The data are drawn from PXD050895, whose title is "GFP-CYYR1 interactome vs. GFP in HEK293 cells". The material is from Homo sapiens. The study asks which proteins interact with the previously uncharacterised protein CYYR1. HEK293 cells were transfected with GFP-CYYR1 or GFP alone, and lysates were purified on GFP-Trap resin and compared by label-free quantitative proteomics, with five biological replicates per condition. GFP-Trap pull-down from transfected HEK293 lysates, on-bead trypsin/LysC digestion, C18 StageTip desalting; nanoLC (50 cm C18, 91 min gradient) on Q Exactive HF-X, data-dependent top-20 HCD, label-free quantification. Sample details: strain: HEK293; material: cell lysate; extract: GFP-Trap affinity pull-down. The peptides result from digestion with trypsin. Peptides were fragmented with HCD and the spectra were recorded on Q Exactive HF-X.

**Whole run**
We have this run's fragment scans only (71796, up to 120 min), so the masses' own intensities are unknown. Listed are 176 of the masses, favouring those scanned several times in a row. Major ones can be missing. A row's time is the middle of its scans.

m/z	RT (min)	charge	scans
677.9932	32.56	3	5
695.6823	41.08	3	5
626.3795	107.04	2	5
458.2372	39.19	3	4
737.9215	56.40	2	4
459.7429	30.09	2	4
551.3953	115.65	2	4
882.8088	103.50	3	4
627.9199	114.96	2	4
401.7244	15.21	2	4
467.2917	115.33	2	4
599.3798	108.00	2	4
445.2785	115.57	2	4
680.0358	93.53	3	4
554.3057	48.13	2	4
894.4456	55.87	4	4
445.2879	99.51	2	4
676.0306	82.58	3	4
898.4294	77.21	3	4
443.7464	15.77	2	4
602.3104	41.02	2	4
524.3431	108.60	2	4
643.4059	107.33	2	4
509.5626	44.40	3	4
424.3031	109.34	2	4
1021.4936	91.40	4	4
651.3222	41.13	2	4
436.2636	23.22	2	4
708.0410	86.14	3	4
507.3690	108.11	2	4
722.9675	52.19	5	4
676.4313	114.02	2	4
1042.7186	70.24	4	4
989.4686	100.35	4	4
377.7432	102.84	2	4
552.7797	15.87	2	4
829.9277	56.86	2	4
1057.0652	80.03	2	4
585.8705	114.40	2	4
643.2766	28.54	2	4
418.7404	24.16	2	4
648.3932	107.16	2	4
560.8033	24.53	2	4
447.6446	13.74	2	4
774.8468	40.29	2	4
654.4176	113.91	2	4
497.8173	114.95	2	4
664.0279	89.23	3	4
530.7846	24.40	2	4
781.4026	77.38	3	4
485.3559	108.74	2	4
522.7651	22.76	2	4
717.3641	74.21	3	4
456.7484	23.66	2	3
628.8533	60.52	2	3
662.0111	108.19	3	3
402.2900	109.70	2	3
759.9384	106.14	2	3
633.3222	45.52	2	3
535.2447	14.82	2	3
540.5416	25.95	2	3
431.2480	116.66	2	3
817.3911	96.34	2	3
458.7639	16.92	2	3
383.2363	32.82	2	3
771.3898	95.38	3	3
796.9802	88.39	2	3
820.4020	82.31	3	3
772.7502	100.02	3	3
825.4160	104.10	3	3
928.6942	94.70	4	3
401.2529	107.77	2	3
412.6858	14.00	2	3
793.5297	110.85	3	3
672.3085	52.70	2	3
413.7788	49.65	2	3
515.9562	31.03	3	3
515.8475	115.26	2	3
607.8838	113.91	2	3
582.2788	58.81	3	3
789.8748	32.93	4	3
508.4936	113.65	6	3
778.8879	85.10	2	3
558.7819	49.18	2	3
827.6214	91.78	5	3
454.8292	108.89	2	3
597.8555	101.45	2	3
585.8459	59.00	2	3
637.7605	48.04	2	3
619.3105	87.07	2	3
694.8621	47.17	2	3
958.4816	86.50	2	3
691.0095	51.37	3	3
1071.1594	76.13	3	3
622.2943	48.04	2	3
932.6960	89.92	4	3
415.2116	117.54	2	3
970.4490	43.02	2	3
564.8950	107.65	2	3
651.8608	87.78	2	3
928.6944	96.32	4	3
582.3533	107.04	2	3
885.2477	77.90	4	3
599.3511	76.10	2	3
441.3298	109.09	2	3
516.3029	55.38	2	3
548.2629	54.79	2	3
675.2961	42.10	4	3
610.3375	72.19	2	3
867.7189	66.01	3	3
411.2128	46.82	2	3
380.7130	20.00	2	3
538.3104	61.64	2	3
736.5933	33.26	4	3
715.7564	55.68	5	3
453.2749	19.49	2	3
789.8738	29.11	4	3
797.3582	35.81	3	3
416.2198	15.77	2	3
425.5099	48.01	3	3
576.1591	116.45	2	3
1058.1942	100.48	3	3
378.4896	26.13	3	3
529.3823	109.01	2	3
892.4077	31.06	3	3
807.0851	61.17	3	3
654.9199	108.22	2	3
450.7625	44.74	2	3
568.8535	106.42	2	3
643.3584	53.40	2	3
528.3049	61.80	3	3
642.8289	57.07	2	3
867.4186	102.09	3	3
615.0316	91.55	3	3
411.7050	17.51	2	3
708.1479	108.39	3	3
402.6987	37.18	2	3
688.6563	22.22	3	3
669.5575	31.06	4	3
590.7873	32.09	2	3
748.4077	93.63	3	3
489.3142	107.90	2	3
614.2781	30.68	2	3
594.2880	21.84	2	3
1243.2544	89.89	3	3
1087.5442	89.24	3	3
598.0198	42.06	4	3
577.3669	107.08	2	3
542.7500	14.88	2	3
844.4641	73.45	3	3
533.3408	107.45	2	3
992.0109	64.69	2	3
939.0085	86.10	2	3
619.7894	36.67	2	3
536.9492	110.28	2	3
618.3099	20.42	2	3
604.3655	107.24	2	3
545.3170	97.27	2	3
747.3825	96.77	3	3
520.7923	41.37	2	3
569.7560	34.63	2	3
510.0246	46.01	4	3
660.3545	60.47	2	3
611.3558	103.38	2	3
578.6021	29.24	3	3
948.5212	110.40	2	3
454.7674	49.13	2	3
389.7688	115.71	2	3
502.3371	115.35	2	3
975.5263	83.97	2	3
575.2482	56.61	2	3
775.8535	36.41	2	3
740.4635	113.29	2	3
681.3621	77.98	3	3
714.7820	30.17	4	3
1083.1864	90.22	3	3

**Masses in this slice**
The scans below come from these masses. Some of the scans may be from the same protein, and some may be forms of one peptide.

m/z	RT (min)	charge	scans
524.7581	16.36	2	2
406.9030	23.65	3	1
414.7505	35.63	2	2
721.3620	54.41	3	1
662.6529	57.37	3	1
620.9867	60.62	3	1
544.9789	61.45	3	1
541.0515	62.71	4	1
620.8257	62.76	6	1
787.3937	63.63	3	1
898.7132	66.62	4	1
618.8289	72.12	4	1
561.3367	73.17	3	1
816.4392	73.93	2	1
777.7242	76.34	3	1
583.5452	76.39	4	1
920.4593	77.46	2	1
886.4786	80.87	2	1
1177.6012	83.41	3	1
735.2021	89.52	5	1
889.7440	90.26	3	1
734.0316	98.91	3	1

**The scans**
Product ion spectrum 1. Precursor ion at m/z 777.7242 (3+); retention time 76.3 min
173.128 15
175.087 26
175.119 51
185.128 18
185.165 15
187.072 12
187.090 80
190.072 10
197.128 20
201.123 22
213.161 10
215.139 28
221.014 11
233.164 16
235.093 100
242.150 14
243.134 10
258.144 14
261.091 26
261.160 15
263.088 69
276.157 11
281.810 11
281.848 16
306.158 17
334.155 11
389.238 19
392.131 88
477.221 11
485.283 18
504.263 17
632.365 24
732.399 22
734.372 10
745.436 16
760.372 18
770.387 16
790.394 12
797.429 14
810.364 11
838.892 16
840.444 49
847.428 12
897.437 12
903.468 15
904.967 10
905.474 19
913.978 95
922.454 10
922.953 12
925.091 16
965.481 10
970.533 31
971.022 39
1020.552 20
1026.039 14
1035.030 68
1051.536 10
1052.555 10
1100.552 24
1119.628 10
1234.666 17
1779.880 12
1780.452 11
What each peak is: 215.139 = internal EI-CO, 233.164 = internal IF-CO, 235.093 = a2, 242.150 = internal QL, 243.134 = internal EI, 258.144 = y2-H2O, 261.091 = internal ME, 261.160 = internal IF, 263.088 = b2, 276.157 = y2, 389.238 = y3, 392.131 = b3, 504.263 = y4, 632.365 = y5, 732.399 = y12^2+, 745.436 = y6, 840.444 = y14^2+, 904.967 = y15-H2O^2+, 905.474 = y15-NH3^2+, 913.978 = y15^2+, 970.533 = y16^2+, 1020.552 = y8, 1026.039 = y17-H2O^2+, 1035.030 = y17^2+, 1100.552 = y18^2+, 1119.628 = y9, 1234.666 = y10
Suggested sequence: MMEIFSETKDVFQLKDLEK (confident, 99%)
From: Meiotic nuclear division protein 1 homolog (MND1, Q9BWT6)

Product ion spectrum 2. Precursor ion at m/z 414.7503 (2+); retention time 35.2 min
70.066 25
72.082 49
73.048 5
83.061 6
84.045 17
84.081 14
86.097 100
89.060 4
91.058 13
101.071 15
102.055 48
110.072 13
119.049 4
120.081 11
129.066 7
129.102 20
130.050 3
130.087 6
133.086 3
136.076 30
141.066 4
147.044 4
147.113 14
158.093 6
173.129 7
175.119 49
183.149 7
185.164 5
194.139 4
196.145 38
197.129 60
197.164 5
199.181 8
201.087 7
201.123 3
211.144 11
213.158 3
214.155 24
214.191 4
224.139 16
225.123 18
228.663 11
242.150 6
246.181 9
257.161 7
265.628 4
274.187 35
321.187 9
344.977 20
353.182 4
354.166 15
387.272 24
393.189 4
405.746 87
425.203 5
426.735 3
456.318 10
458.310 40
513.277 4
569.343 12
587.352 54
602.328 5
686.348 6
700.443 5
What each peak is: 72.082 = immonium V, 84.045 = immonium E-H2O, 86.097 = immonium L/I, 101.071 = a1, 102.055 = immonium E, 158.093 = y1-NH3, 175.119 = y1, 185.164 = internal IV-CO, 201.087 = internal EA, 213.158 = internal IV, 214.155 = a2, 224.139 = b2-H2O, 225.123 = b2-NH3, 242.150 = b2, 257.161 = y2-NH3, 274.187 = y2, 353.182 = b3-H2O, 354.166 = b3-NH3, 387.272 = y3, 405.746 = p-H2O^2+, 425.203 = b4-NH3, 458.310 = y4, 569.343 = y5-H2O, 587.352 = y5, 700.443 = y6
Suggested sequence: QLEAIVR (confident, 99%)
From: DNA replication licensing factor MCM5 (MCM5, P33992)

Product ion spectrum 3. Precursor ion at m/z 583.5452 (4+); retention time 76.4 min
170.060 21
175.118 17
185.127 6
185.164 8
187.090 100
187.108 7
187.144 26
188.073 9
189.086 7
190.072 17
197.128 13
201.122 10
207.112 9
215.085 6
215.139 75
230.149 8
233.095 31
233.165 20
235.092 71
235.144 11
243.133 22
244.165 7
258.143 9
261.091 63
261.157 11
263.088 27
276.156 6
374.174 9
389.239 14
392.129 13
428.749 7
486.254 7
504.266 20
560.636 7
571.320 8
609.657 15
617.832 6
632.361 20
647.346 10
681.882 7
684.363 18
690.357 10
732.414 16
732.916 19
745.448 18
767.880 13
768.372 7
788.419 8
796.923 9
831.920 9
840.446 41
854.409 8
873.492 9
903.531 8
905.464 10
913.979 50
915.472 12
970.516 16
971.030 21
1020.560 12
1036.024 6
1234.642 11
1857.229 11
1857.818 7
The same neutral mass as scan 1, at another charge and at about the same time. Recurring here: that scan's y4, y5, y6, y8, y12^2+, y14^2+, y15^2+ and y16^2+.
What each peak is: 215.139 = internal EI-CO, 230.149 = internal TK, 233.095 = internal ME-CO, 233.165 = internal IF-CO, 235.092 = a2, 243.133 = internal EI, 258.143 = y2-H2O, 261.091 = internal ME, 261.157 = internal IF, 263.088 = b2, 276.156 = y2, 374.174 = internal MEI, 389.239 = y3, 392.129 = b3, 428.749 = y7-NH3^2+, 486.254 = y4-H2O, 504.266 = y4, 560.636 = y14^3+, 609.657 = y15^3+, 617.832 = y10^2+, 632.361 = y5, 647.346 = y16^3+, 681.882 = y11^2+, 690.357 = y17^3+, 732.414 = y12^2+, 732.916 = y12^2+ 13C, 745.448 = y6, 788.419 = y13-NH3^2+, 796.923 = y13^2+, 831.920 = y14-NH3^2+, 840.446 = y14^2+, 873.492 = y7, 905.464 = b15-H2O^2+, 913.979 = y15^2+, 970.516 = y16^2+, 1020.560 = y8
Suggested sequence: MMEIFSETKDVFQLKDLEK (confident, 99%)
From: Meiotic nuclear division protein 1 homolog (MND1, Q9BWT6)

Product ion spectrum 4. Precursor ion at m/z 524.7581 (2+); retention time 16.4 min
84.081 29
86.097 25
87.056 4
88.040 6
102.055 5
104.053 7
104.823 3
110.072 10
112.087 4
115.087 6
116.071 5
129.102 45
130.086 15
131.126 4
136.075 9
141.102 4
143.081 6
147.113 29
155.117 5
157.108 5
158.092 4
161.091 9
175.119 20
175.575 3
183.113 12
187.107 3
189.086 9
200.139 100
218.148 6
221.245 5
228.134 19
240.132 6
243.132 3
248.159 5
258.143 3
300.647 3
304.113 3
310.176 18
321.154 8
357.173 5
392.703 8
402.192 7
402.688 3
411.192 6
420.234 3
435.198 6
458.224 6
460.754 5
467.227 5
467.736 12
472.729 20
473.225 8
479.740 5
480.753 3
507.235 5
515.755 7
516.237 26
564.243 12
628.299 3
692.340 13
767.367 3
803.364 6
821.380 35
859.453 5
What each peak is: 84.081 = immonium K-NH3, 86.097 = immonium L/I, 87.056 = a1, 102.055 = immonium E, 129.102 = y1-H2O, 130.086 = y1-NH3, 147.113 = y1, 200.139 = a2, 218.148 = y2, 228.134 = b2, 240.132 = internal EK-H2O, 243.132 = internal IE, 258.143 = internal EK, 357.173 = b3, 402.192 = y7-H2O^2+, 411.192 = y7^2+, 435.198 = y4, 467.736 = y8^2+, 515.755 = p-H2O^2+, 516.237 = p-NH3^2+, 564.243 = y5, 692.340 = y6, 803.364 = y7-H2O, 821.380 = y7
Suggested sequence: NIEKECNAK (confident, 99%)
From: Splicing factor 1 (SF1, Q15637)

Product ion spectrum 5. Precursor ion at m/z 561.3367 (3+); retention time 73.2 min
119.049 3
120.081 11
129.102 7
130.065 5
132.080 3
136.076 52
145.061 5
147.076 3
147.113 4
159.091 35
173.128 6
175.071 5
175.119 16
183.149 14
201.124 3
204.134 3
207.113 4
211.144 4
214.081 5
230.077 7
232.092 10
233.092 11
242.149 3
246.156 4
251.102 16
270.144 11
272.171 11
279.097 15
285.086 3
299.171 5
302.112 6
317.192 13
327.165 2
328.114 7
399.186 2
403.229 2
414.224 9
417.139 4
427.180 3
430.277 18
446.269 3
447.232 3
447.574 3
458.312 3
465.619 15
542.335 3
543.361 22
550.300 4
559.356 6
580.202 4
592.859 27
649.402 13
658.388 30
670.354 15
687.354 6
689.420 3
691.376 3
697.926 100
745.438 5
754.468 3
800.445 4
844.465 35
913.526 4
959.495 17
What each peak is: 147.076 = a2, 175.071 = b2, 175.119 = y1, 270.144 = b3-H2O, 458.312 = y4, 465.619 = y12^3+, 542.335 = y9^2+, 592.859 = y10^2+, 649.402 = y11^2+, 689.420 = y12-NH3^2+, 697.926 = y12^2+, 745.438 = b14-H2O^2+, 754.468 = y13^2+
Suggested sequence: SSIPITVRQLEAIVR (confident, 99%)
From: DNA replication licensing factor MCM5 (MCM5, P33992)
Further peaks fit a co-eluting peptide: YDWDLLAAR (2+, m/z 561.78): 246.156 = y2, 279.097 = b2, 317.192 = y3, 430.277 = y4, 543.361 = y5, 580.202 = b4, 658.388 = y6, 844.465 = y7, 959.495 = y8

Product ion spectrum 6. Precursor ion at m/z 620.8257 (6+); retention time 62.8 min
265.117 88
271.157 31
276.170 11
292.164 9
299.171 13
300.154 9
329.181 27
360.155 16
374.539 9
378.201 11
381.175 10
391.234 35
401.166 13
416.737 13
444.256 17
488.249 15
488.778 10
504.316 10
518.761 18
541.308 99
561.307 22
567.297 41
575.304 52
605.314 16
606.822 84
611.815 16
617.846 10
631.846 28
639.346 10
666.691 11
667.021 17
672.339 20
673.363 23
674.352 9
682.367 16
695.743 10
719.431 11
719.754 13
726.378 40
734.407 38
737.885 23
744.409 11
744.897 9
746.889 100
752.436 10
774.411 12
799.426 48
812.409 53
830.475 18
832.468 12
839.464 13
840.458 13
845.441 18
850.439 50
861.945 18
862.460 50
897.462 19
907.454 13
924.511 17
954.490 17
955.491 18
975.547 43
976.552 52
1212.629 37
What each peak is: 271.157 = y5^2+, 276.170 = y2, 292.164 = internal YK, 299.171 = internal ALN, 360.155 = internal EMV, 381.175 = internal PPAD, 416.737 = y7^2+, 444.256 = y4, 488.249 = internal PDFK, 518.761 = b8^2+, 541.308 = y5, 567.297 = y15^3+, 575.304 = b9^2+, 605.314 = y16^3+, 606.822 = y11^2+, 631.846 = b10^2+, 666.691 = y18^3+, 667.021 = y18^3+ 13C, 673.363 = b11-H2O^2+, 674.352 = b17^3+, 682.367 = b11^2+, 737.885 = b12-H2O^2+, 744.409 = y13^2+, 746.889 = b12^2+, 812.409 = b13^2+, 832.468 = y7, 850.439 = y15^2+, 861.945 = b14^2+, 897.462 = b15^2+, 907.454 = y16^2+, 955.491 = y17-NH3^2+, 1212.629 = y11
Suggested sequence: KLEEERHNLITEMVALNPDFKPPADYKPPATR (confident, 99%)
From: Splicing factor 1 (SF1, Q15637)

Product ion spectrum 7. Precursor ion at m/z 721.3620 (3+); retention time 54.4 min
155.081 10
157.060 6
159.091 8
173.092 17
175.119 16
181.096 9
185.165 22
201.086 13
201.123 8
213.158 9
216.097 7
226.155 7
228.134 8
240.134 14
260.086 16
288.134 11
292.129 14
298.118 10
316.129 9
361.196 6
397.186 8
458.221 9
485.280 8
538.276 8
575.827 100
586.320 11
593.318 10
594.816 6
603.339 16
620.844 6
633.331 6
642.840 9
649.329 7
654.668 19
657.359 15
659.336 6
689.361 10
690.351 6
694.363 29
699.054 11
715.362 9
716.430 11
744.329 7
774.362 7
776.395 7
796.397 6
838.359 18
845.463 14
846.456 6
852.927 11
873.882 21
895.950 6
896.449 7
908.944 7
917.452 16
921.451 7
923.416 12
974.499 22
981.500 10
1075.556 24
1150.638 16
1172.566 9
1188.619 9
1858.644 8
What each peak is: 159.091 = immonium W, 173.092 = a2, 175.119 = y1, 201.086 = b2, 361.196 = y2, 458.221 = b4, 538.276 = y8^2+, 586.320 = y4-NH3, 594.816 = y9^2+, 603.339 = y4, 654.668 = y16^3+, 659.336 = y10^2+, 715.362 = p-H2O^3+, 716.430 = y5, 774.362 = b7, 845.463 = y6, 852.927 = y14^2+, 908.944 = y15-NH3^2+, 917.452 = y15^2+, 974.499 = y7, 981.500 = y16^2+, 1075.556 = y8, 1188.619 = y9
Suggested sequence: AEKENTTAELTEEINKWR (confident, 99%)
From: Hyaluronan mediated motility receptor (HMMR, O75330)

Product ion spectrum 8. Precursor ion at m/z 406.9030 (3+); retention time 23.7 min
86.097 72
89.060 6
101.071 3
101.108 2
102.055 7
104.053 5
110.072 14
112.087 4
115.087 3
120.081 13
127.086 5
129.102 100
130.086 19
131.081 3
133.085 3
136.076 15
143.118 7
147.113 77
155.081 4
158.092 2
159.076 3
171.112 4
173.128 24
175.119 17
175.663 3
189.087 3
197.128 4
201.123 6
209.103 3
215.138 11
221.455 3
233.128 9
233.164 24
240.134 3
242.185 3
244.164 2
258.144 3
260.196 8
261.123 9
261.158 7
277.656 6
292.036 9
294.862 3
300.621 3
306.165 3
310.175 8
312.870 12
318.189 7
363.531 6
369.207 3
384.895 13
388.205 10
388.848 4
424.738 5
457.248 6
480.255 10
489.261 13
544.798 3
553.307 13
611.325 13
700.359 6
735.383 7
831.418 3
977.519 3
What each peak is: 86.097 = immonium L/I, 101.108 = immonium K, 102.055 = immonium E, 112.087 = immonium R-NH3, 120.081 = immonium F, 129.102 = y1-H2O, 130.086 = y1-NH3, 131.081 = y2^2+, 147.113 = y1, 242.185 = b2, 261.158 = y2, 369.207 = y9^3+, 424.738 = y7^2+, 457.248 = y4-NH3, 480.255 = y8-H2O^2+, 489.261 = y8^2+, 544.798 = y9-NH3^2+, 553.307 = y9^2+, 735.383 = y6, 977.519 = y8
Suggested sequence: LKEINFRGNK (confident, 99%)
From: Leucine-rich repeat-containing protein 47 (LRRC47, Q8N1G4)

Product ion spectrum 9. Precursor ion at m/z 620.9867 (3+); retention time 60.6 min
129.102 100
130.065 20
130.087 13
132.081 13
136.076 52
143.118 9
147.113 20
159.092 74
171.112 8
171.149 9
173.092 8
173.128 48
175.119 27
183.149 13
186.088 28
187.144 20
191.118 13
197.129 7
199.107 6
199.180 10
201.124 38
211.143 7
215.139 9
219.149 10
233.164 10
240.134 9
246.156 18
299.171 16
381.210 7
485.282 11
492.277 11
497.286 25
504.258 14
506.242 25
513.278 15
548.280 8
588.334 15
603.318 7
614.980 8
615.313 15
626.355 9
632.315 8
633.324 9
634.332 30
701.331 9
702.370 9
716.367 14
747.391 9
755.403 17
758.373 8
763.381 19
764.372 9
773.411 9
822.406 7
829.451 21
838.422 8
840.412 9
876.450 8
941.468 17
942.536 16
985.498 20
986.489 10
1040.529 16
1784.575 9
What each peak is: 175.119 = y1, 191.118 = b3-NH3^2+, 246.156 = y2, 485.282 = a4, 506.242 = y4, 513.278 = b4, 614.980 = p-H2O^3+, 615.313 = p-NH3^3+, 626.355 = b5, 634.332 = y5, 755.403 = b6, 763.381 = y6, 876.450 = y7, 985.498 = b8
Suggested sequence: RIQDLETELEKMEAR (confident, 99%)
From: Hyaluronan mediated motility receptor (HMMR, O75330)

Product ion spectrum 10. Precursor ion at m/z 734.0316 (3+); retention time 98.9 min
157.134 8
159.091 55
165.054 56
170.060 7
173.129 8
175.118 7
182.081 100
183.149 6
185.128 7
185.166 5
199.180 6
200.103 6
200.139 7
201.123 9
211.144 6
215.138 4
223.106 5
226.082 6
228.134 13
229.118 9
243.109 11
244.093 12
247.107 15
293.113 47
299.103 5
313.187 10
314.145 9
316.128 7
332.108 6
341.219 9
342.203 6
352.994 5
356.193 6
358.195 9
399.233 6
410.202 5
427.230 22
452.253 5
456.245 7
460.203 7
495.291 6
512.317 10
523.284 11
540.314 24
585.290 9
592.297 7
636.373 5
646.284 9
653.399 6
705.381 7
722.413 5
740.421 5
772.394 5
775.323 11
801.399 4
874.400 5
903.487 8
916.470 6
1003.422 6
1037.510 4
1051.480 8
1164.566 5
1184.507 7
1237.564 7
What each peak is: 157.134 = a2, 159.091 = immonium W, 173.129 = internal LS-CO, 182.081 = y1, 185.128 = b2, 200.103 = internal AQ, 200.139 = internal NI-CO, 201.123 = internal LS, 228.134 = internal NI, 229.118 = internal LD, 243.109 = internal QN, 293.113 = y2-H2O, 313.187 = b3, 314.145 = internal AQN, 316.128 = internal EW, 332.108 = internal SDE, 341.219 = internal NIL, 342.203 = internal LDL, 356.193 = internal QNI, 399.233 = a4, 410.202 = b4-NH3, 427.230 = b4, 460.203 = internal KSDE, 512.317 = a5, 523.284 = b5-NH3, 540.314 = b5, 636.373 = b6-NH3, 653.399 = b6, 722.413 = b7-H2O, 903.487 = b8, 1051.480 = y8-H2O, 1184.507 = y9
Suggested sequence: LAQNILSYLDLKSDEWEY (confident, 99%)
From: BAG family molecular chaperone regulator 5 (BAG5, Q9UL15)

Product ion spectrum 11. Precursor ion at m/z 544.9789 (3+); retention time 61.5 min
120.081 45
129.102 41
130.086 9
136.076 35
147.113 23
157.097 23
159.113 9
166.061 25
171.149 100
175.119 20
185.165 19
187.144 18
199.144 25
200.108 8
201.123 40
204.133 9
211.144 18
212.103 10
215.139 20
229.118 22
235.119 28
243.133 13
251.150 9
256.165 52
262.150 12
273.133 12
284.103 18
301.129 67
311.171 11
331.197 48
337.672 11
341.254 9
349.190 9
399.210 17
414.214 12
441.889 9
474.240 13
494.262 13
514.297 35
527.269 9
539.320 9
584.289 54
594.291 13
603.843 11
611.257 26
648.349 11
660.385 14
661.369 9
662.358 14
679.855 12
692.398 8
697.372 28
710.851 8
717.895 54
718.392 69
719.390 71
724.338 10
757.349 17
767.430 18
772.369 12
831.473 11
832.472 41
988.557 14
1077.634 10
What each peak is: 129.102 = y1-H2O, 130.086 = y1-NH3, 136.076 = immonium Y, 147.113 = y1, 157.097 = y3-H2O^2+, 171.149 = a2, 199.144 = b2, 331.197 = y3, 341.254 = internal LKV, 494.262 = y4, 539.320 = y10^2+, 603.843 = y11^2+, 660.385 = y12^2+, 692.398 = y6, 717.895 = y13^2+, 718.392 = y13^2+ 13C, 767.430 = y14^2+, 1077.634 = y10
Suggested sequence: VVDLEGSLKVVYPSK (confident, 99%)
From: Leucine-rich repeat-containing protein 47 (LRRC47, Q8N1G4)
Further peaks fit a co-eluting peptide: YHIDLDPHFNDILGQHSR (4+, m/z 545.02): 175.119 = y1, 262.150 = y2, 301.129 = b2, 399.210 = y3, 414.214 = b3, 527.269 = y4, 584.289 = y5, 697.372 = y6, 757.349 = b6

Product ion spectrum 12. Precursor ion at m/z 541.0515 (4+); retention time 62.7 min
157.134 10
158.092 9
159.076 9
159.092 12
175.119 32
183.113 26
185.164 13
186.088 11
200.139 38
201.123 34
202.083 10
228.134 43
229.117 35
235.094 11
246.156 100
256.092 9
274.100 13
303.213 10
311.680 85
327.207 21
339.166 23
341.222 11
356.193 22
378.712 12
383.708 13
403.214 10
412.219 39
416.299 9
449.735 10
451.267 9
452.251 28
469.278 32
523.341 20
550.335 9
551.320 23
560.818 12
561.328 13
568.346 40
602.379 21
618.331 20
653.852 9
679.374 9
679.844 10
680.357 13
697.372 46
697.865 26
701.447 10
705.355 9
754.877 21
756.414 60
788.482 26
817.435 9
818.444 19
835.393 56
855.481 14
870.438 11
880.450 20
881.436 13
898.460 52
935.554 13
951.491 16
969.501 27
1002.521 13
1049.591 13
What each peak is: 158.092 = y1-NH3, 159.092 = immonium W, 175.119 = y1, 523.341 = b5, 561.328 = y5, 618.331 = y11-NH3^2+, 754.877 = y13-NH3^2+, 1002.521 = y9
Suggested sequence: GRIPVLSWIHPESQATITR (tentative, 60%); else anything else (tentative, 40%)
From: Phosphatidylinositol-3,5-bisphosphate 3-phosphatase MTMR2 (MTMR2, Q13614), if the peptide is right
Further peaks fit a co-eluting peptide: LDSADANFSVWIKR (3+, m/z 541.28): 229.117 = b2, 303.213 = y2, 416.299 = y3, 602.379 = y4, 701.447 = y5, 788.482 = y6, 1049.591 = y8

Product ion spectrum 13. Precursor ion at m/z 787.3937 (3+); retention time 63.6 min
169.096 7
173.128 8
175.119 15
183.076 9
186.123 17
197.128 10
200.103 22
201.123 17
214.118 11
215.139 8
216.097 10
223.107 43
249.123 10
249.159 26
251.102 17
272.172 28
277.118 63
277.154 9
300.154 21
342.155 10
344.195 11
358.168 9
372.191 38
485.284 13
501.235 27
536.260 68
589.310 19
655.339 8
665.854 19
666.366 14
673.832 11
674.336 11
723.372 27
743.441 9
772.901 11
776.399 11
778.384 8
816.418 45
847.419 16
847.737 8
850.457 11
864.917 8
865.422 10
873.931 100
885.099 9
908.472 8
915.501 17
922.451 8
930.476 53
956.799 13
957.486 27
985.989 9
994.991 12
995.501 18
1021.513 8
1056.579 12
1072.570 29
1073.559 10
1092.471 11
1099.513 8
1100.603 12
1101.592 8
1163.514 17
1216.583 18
What each peak is: 197.128 = a2, 344.195 = a3, 358.168 = internal GKGD, 372.191 = b3, 485.284 = y4-NH3, 501.235 = b4, 665.854 = y12^2+, 723.372 = y13^2+, 743.441 = y6, 772.901 = y14^2+, 816.418 = y15^2+, 864.917 = y16-H2O^2+, 865.422 = y16-NH3^2+, 873.931 = y16^2+, 915.501 = y8, 930.476 = y17^2+, 985.989 = y18-H2O^2+, 994.991 = y18^2+, 995.501 = y18^2+ 13C, 1100.603 = y10
Suggested sequence: (-17.03)-QLFEIDSVDTEGKGDIQQARK (confident, 99%)
From: BAG family molecular chaperone regulator 5 (BAG5, Q9UL15)

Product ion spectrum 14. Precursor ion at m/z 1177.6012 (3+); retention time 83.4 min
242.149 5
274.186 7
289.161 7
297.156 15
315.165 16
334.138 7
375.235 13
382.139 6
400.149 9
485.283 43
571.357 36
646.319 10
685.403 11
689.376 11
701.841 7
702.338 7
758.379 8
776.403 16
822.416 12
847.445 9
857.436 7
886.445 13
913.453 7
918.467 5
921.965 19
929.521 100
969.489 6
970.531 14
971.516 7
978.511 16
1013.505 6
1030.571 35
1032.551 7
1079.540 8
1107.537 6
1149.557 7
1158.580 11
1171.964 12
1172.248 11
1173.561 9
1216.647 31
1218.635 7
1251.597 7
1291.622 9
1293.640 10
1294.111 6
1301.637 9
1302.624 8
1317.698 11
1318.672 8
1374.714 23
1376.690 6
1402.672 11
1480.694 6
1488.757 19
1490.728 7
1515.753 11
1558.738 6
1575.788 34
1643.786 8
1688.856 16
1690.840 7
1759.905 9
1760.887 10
What each peak is: 242.149 = internal LQ, 274.186 = y2, 297.156 = internal LSN-H2O, 315.165 = internal LSN, 375.235 = y3, 571.357 = y5, 685.403 = y6, 701.841 = b13^2+, 702.338 = b13^2+ 13C, 758.379 = b7, 822.416 = b15^2+, 857.436 = b8, 886.445 = b16^2+, 913.453 = b17-NH3^2+, 921.965 = b17^2+, 929.521 = y8, 969.489 = b18-H2O^2+, 970.531 = b9, 978.511 = b18^2+, 1013.505 = b19-NH3^2+, 1030.571 = y9, 1107.537 = b21^2+, 1149.557 = b22-NH3^2+, 1216.647 = y10, 1301.637 = b24^2+, 1317.698 = y11, 1374.714 = y12, 1402.672 = b13, 1480.694 = b27^2+, 1488.757 = y13, 1515.753 = b14, 1558.738 = y14-NH3, 1575.788 = y14, 1688.856 = y15, 1759.905 = y16
Suggested sequence: VDKDRSGVISDTELQQALSNGTWTPFNPVTVR (confident, 99%)
From: Programmed cell death protein 6 (PDCD6, O75340)

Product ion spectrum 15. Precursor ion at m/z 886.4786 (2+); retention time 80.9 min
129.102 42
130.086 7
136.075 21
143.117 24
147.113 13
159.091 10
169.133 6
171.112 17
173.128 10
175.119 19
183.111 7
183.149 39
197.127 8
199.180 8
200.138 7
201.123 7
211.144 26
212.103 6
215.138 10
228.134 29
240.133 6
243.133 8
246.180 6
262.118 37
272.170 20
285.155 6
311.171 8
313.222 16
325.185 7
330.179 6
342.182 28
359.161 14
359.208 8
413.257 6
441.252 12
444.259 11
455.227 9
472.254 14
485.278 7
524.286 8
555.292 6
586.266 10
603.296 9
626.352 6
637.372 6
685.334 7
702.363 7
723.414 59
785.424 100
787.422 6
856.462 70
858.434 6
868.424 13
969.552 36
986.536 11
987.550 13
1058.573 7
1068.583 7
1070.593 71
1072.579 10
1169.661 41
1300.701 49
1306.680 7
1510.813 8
What each peak is: 173.128 = internal VT-CO, 175.119 = y1, 183.111 = internal VT-H2O, 183.149 = internal PI-CO, 197.127 = internal TL-H2O, 200.138 = internal NI-CO, 201.123 = internal VT, 211.144 = internal PI, 212.103 = internal NP, 215.138 = internal TL, 228.134 = internal NI, 262.118 = b2, 325.185 = internal NPI, 342.182 = internal PIM, 441.252 = internal PIMV, 444.259 = a4, 455.227 = b4-NH3, 472.254 = b4, 485.278 = y9^2+, 586.266 = b5-NH3, 603.296 = b5, 685.334 = b6-NH3, 702.363 = b6, 785.424 = y7, 856.462 = y8, 969.552 = y9, 1070.593 = y10, 1169.661 = y11, 1300.701 = y12
Suggested sequence: FNPIMVTLAPNIQTGR (confident, 99%)
From: TGF-beta-activated kinase 1 and MAP3K7-binding protein 2 (TAB2, Q9NYJ8)

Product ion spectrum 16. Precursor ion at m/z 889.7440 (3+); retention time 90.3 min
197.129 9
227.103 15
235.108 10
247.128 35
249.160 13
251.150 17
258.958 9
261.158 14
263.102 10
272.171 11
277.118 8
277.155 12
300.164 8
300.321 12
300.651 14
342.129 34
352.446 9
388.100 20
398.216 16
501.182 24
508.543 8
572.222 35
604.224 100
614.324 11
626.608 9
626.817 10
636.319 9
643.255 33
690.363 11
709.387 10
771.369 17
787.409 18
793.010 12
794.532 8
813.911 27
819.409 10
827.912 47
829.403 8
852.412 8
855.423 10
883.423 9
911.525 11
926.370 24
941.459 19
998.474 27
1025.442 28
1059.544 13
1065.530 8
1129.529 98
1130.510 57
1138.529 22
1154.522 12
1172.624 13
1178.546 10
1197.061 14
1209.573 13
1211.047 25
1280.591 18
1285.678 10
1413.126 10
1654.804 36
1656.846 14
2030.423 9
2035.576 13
What each peak is: 247.128 = y2, 342.129 = internal PED, 604.224 = internal PEDFD, 771.369 = b13^2+, 819.409 = b14-NH3^2+, 827.912 = b14^2+, 998.474 = b17^2+, 1129.529 = b19^2+, 1211.047 = b20^2+, 1654.804 = b14
Suggested sequence: FGFEENKIDRTFGIPEDFDYID (tentative, 60%); else anything else (tentative, 40%)
From: Meiotic nuclear division protein 1 homolog (MND1, Q9BWT6), if the peptide is right

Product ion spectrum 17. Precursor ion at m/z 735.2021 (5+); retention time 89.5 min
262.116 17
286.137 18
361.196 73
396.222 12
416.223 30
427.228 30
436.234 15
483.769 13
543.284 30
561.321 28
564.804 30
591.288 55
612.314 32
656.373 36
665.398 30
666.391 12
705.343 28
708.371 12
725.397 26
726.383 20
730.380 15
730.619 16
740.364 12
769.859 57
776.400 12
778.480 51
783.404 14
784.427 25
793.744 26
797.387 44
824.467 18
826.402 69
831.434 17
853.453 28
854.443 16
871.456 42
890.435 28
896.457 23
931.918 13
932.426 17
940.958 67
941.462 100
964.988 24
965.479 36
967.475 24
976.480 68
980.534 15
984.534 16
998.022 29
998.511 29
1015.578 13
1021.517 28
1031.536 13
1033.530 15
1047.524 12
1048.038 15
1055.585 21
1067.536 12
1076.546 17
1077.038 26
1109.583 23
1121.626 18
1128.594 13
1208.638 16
What each peak is: 286.137 = internal LGD, 361.196 = y2, 396.222 = internal PAGAV, 665.398 = b8, 708.371 = y12^2+, 778.480 = b9, 793.744 = y21^3+, 831.434 = y22^3+, 941.462 = y16^2+, 998.022 = y17^2+, 1015.578 = b12-H2O
Suggested sequence: LPAGAVVGIPASFLGDLVINTNHPVVIHGHTVDWR (tentative, 60%); else anything else (tentative, 40%)
From: Transmembrane protein 177 (TMEM177, Q53S58), if the peptide is right
Further peaks fit a co-eluting peptide: ARDSLIQSLATQLELDGFERGPFSER (4+, m/z 734.63): 543.284 = b5, 656.373 = b6, 784.427 = b7, 871.456 = b8, 1055.585 = b10

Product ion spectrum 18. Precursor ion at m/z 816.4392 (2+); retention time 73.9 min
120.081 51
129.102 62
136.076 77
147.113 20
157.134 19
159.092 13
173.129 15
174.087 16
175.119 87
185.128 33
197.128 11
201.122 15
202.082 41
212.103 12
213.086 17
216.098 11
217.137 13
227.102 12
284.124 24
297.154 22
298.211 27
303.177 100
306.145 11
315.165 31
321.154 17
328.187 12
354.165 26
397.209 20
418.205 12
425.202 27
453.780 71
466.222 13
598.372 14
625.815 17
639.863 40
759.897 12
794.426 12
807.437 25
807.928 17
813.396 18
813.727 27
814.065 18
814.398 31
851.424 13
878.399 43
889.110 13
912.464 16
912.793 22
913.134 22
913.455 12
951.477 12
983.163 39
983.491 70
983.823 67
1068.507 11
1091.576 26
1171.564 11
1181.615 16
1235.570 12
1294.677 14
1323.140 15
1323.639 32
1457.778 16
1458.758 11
What each peak is: 136.076 = immonium Y, 175.119 = y1, 197.128 = a2, 321.154 = y2-NH3, 354.165 = b3, 397.209 = a4, 425.202 = b4, 453.780 = y7^2+, 639.863 = y11^2+, 807.437 = p-H2O^2+, 807.928 = p-NH3^2+, 1091.576 = y9-NH3, 1181.615 = b11, 1457.778 = b13
Suggested sequence: (-17.03)-QLEAVSDRVTVLYR (fairly confident, 90%)
From: Ubiquinone biosynthesis monooxygenase COQ6, mitochondrial (COQ6, Q9Y2Z9)

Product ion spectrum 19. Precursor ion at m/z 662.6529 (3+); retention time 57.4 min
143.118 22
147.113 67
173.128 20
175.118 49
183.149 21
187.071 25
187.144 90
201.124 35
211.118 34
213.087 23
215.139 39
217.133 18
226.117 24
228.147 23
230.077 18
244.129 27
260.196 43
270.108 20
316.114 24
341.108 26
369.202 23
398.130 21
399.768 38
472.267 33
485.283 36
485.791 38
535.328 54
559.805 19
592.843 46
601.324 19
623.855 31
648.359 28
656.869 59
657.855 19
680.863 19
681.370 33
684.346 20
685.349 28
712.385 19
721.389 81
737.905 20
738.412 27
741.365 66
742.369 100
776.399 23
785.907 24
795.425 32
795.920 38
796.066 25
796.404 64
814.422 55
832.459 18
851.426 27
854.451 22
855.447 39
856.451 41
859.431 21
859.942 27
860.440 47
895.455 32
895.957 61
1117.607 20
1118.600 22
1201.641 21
What each peak is: 175.118 = y1, 187.071 = b2, 230.077 = internal GGD, 316.114 = internal GEE, 341.108 = b4-H2O, 398.130 = b5-H2O, 399.768 = y7^2+, 485.791 = y9^2+, 535.328 = y10^2+, 592.843 = y11^2+, 648.359 = y12-NH3^2+, 656.869 = y12^2+, 712.385 = y13-H2O^2+, 721.389 = y13^2+, 785.907 = y14^2+, 814.422 = y15^2+
Suggested sequence: EGGDGEEQDVGDAGRLLLR (confident, 99%)
From: Leucine-rich repeat-containing protein 47 (LRRC47, Q8N1G4)
Further peaks fit a co-eluting peptide: ARPFPDGLAEDIDKGEVSARQELK (4+, m/z 661.09): 147.113 = y1, 228.147 = b2, 260.196 = y2, 472.267 = b4, 684.346 = b6, 741.365 = b7, 854.451 = b8

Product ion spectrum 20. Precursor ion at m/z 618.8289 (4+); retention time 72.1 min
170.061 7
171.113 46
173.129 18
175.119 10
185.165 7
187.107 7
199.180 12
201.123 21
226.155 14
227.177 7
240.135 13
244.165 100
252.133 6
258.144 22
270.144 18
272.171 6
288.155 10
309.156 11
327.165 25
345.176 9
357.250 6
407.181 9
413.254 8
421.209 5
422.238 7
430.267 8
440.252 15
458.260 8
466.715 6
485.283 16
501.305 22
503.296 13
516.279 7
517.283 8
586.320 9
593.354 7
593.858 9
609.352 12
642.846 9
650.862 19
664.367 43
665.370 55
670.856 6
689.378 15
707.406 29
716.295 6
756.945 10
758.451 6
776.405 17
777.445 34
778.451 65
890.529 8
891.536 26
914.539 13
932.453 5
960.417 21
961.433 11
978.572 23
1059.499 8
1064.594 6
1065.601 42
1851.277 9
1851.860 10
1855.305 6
What each peak is: 258.144 = y2-H2O, 407.181 = b7^2+, 593.354 = y11^2+, 593.858 = y11^2+ 13C, 650.862 = y12^2+, 707.406 = y13^2+, 716.295 = b6, 756.945 = y14^2+, 758.451 = y6, 914.539 = y8, 960.417 = b8, 1059.499 = b9
Suggested sequence: SMERDPPFVLDASLGVINRVEK (fairly confident, 90%)
From: Phosphatidylinositol-3,5-bisphosphate 3-phosphatase MTMR2 (MTMR2, Q13614)
Further peaks fit a co-eluting peptide: GLSSLLYGSIPK (2+, m/z 617.86): 171.113 = b2, 244.165 = y2, 345.176 = b4, 357.250 = y3, 458.260 = b5, 501.305 = y5, 664.367 = y6, 777.445 = y7, 890.529 = y8, 1064.594 = y10

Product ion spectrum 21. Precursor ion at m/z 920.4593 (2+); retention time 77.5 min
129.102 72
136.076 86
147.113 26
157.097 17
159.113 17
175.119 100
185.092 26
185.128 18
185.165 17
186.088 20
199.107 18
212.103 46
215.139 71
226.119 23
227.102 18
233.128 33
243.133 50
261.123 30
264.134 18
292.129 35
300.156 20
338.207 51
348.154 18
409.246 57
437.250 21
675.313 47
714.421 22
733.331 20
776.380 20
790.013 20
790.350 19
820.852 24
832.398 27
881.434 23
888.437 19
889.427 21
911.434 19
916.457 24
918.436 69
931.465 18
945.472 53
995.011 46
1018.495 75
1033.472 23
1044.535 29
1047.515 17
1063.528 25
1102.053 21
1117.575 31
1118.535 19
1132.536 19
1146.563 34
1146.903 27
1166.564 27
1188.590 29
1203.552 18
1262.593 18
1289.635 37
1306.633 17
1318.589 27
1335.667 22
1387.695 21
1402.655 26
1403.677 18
What each peak is: 129.102 = y1-H2O, 147.113 = y1, 338.207 = b3, 409.246 = b4, 675.313 = y6-H2O, 918.436 = y8, 1033.472 = y9, 1132.536 = y10, 1203.552 = y11, 1318.589 = y12
Suggested sequence: (-17.03)-QLLALDAVDPQGEEKCK (confident, 99%)
From: BAG family molecular chaperone regulator 5 (BAG5, Q9UL15)

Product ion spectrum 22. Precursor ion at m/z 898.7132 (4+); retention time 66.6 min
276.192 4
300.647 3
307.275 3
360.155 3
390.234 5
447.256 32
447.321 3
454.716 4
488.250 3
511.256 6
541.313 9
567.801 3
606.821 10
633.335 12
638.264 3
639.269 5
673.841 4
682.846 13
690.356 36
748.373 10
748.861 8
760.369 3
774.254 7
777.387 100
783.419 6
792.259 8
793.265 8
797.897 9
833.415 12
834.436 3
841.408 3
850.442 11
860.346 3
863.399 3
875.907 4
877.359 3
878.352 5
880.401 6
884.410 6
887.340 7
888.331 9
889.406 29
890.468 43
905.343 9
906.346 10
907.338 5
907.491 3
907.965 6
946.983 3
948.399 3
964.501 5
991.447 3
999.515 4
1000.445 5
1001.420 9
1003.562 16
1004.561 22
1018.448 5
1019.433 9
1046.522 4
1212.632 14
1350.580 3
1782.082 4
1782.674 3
Against scan 6, the neutral mass is about 128.09 Da lighter. Recurring here: that scan's y5, y11, y11^2+ and y15^2+. Shifted by that mass, divided by the ion's charge: that scan's b8^2+ to 454.716 (b7^2+ here), b9^2+ to 511.256 (b8^2+ here), b10^2+ to 567.801 (b9^2+ here), b12^2+ to 682.846 (b11^2+ here), b13^2+ to 748.373 (b12^2+ here).
What each peak is: 454.716 = b7^2+, 511.256 = b8^2+, 541.313 = y5, 567.801 = b9^2+, 606.821 = y11^2+, 673.841 = b11-H2O^2+, 682.846 = b11^2+, 748.373 = b12^2+, 797.897 = b13^2+, 833.415 = b14^2+, 850.442 = y15^2+, 946.983 = b16^2+, 999.515 = y18^2+, 1212.632 = y11
Suggested sequence: LEEERHNLITEMVALNPDFKPPADYKPPATR (fairly confident, 90%)
From: Splicing factor 1 (SF1, Q15637)

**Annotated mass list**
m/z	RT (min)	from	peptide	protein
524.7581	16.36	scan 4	NIEKECNAK	SF1
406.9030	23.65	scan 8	LKEINFRGNK	LRRC47
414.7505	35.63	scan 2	QLEAIVR	MCM5
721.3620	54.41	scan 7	AEKENTTAELTEEINKWR	HMMR
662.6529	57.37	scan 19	EGGDGEEQDVGDAGRLLLR	LRRC47
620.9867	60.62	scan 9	RIQDLETELEKMEAR	HMMR
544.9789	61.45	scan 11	VVDLEGSLKVVYPSK	LRRC47
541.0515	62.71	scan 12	GRIPVLSWIHPESQATITR (uncertain)	MTMR2, if the peptide is right
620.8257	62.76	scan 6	KLEEERHNLITEMVALNPDFKPPADYKPPATR	SF1
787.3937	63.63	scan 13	(-17.03)-QLFEIDSVDTEGKGDIQQARK	BAG5
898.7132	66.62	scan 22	LEEERHNLITEMVALNPDFKPPADYKPPATR	SF1
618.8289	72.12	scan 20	SMERDPPFVLDASLGVINRVEK	MTMR2
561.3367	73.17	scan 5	SSIPITVRQLEAIVR	MCM5
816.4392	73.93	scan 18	(-17.03)-QLEAVSDRVTVLYR	COQ6
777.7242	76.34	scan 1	MMEIFSETKDVFQLKDLEK	MND1
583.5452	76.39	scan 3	MMEIFSETKDVFQLKDLEK	MND1
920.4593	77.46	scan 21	(-17.03)-QLLALDAVDPQGEEKCK	BAG5
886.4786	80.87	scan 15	FNPIMVTLAPNIQTGR	TAB2
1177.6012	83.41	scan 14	VDKDRSGVISDTELQQALSNGTWTPFNPVTVR	PDCD6
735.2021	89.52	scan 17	LPAGAVVGIPASFLGDLVINTNHPVVIHGHTVDWR (uncertain)	TMEM177, if the peptide is right
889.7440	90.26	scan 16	FGFEENKIDRTFGIPEDFDYID (uncertain)	MND1, if the peptide is right
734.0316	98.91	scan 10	LAQNILSYLDLKSDEWEY	BAG5

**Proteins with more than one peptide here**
- Scans 2 and 5: 2 peptides of DNA replication licensing factor MCM5 (MCM5, P33992). These scans cover residues 604-618 of its 734 residues.
- Scans 4, 6 and 22: 3 peptides of Splicing factor 1 (SF1, Q15637). These scans cover residues 104-135 and 166-174 of its 639 residues.
- Scans 7 and 9: 2 peptides of Hyaluronan mediated motility receptor (HMMR, O75330). These scans cover residues 104-118 and 563-580 of its 724 residues.
- Scans 8, 11 and 19: 3 peptides of Leucine-rich repeat-containing protein 47 (LRRC47, Q8N1G4). These scans cover residues 227-236, 292-310 and 555-569 of its 583 residues.
- Scans 10, 13 and 21: 3 peptides of BAG family molecular chaperone regulator 5 (BAG5, Q9UL15). These scans cover residues 49-69, 405-421 and 430-447 of its 447 residues.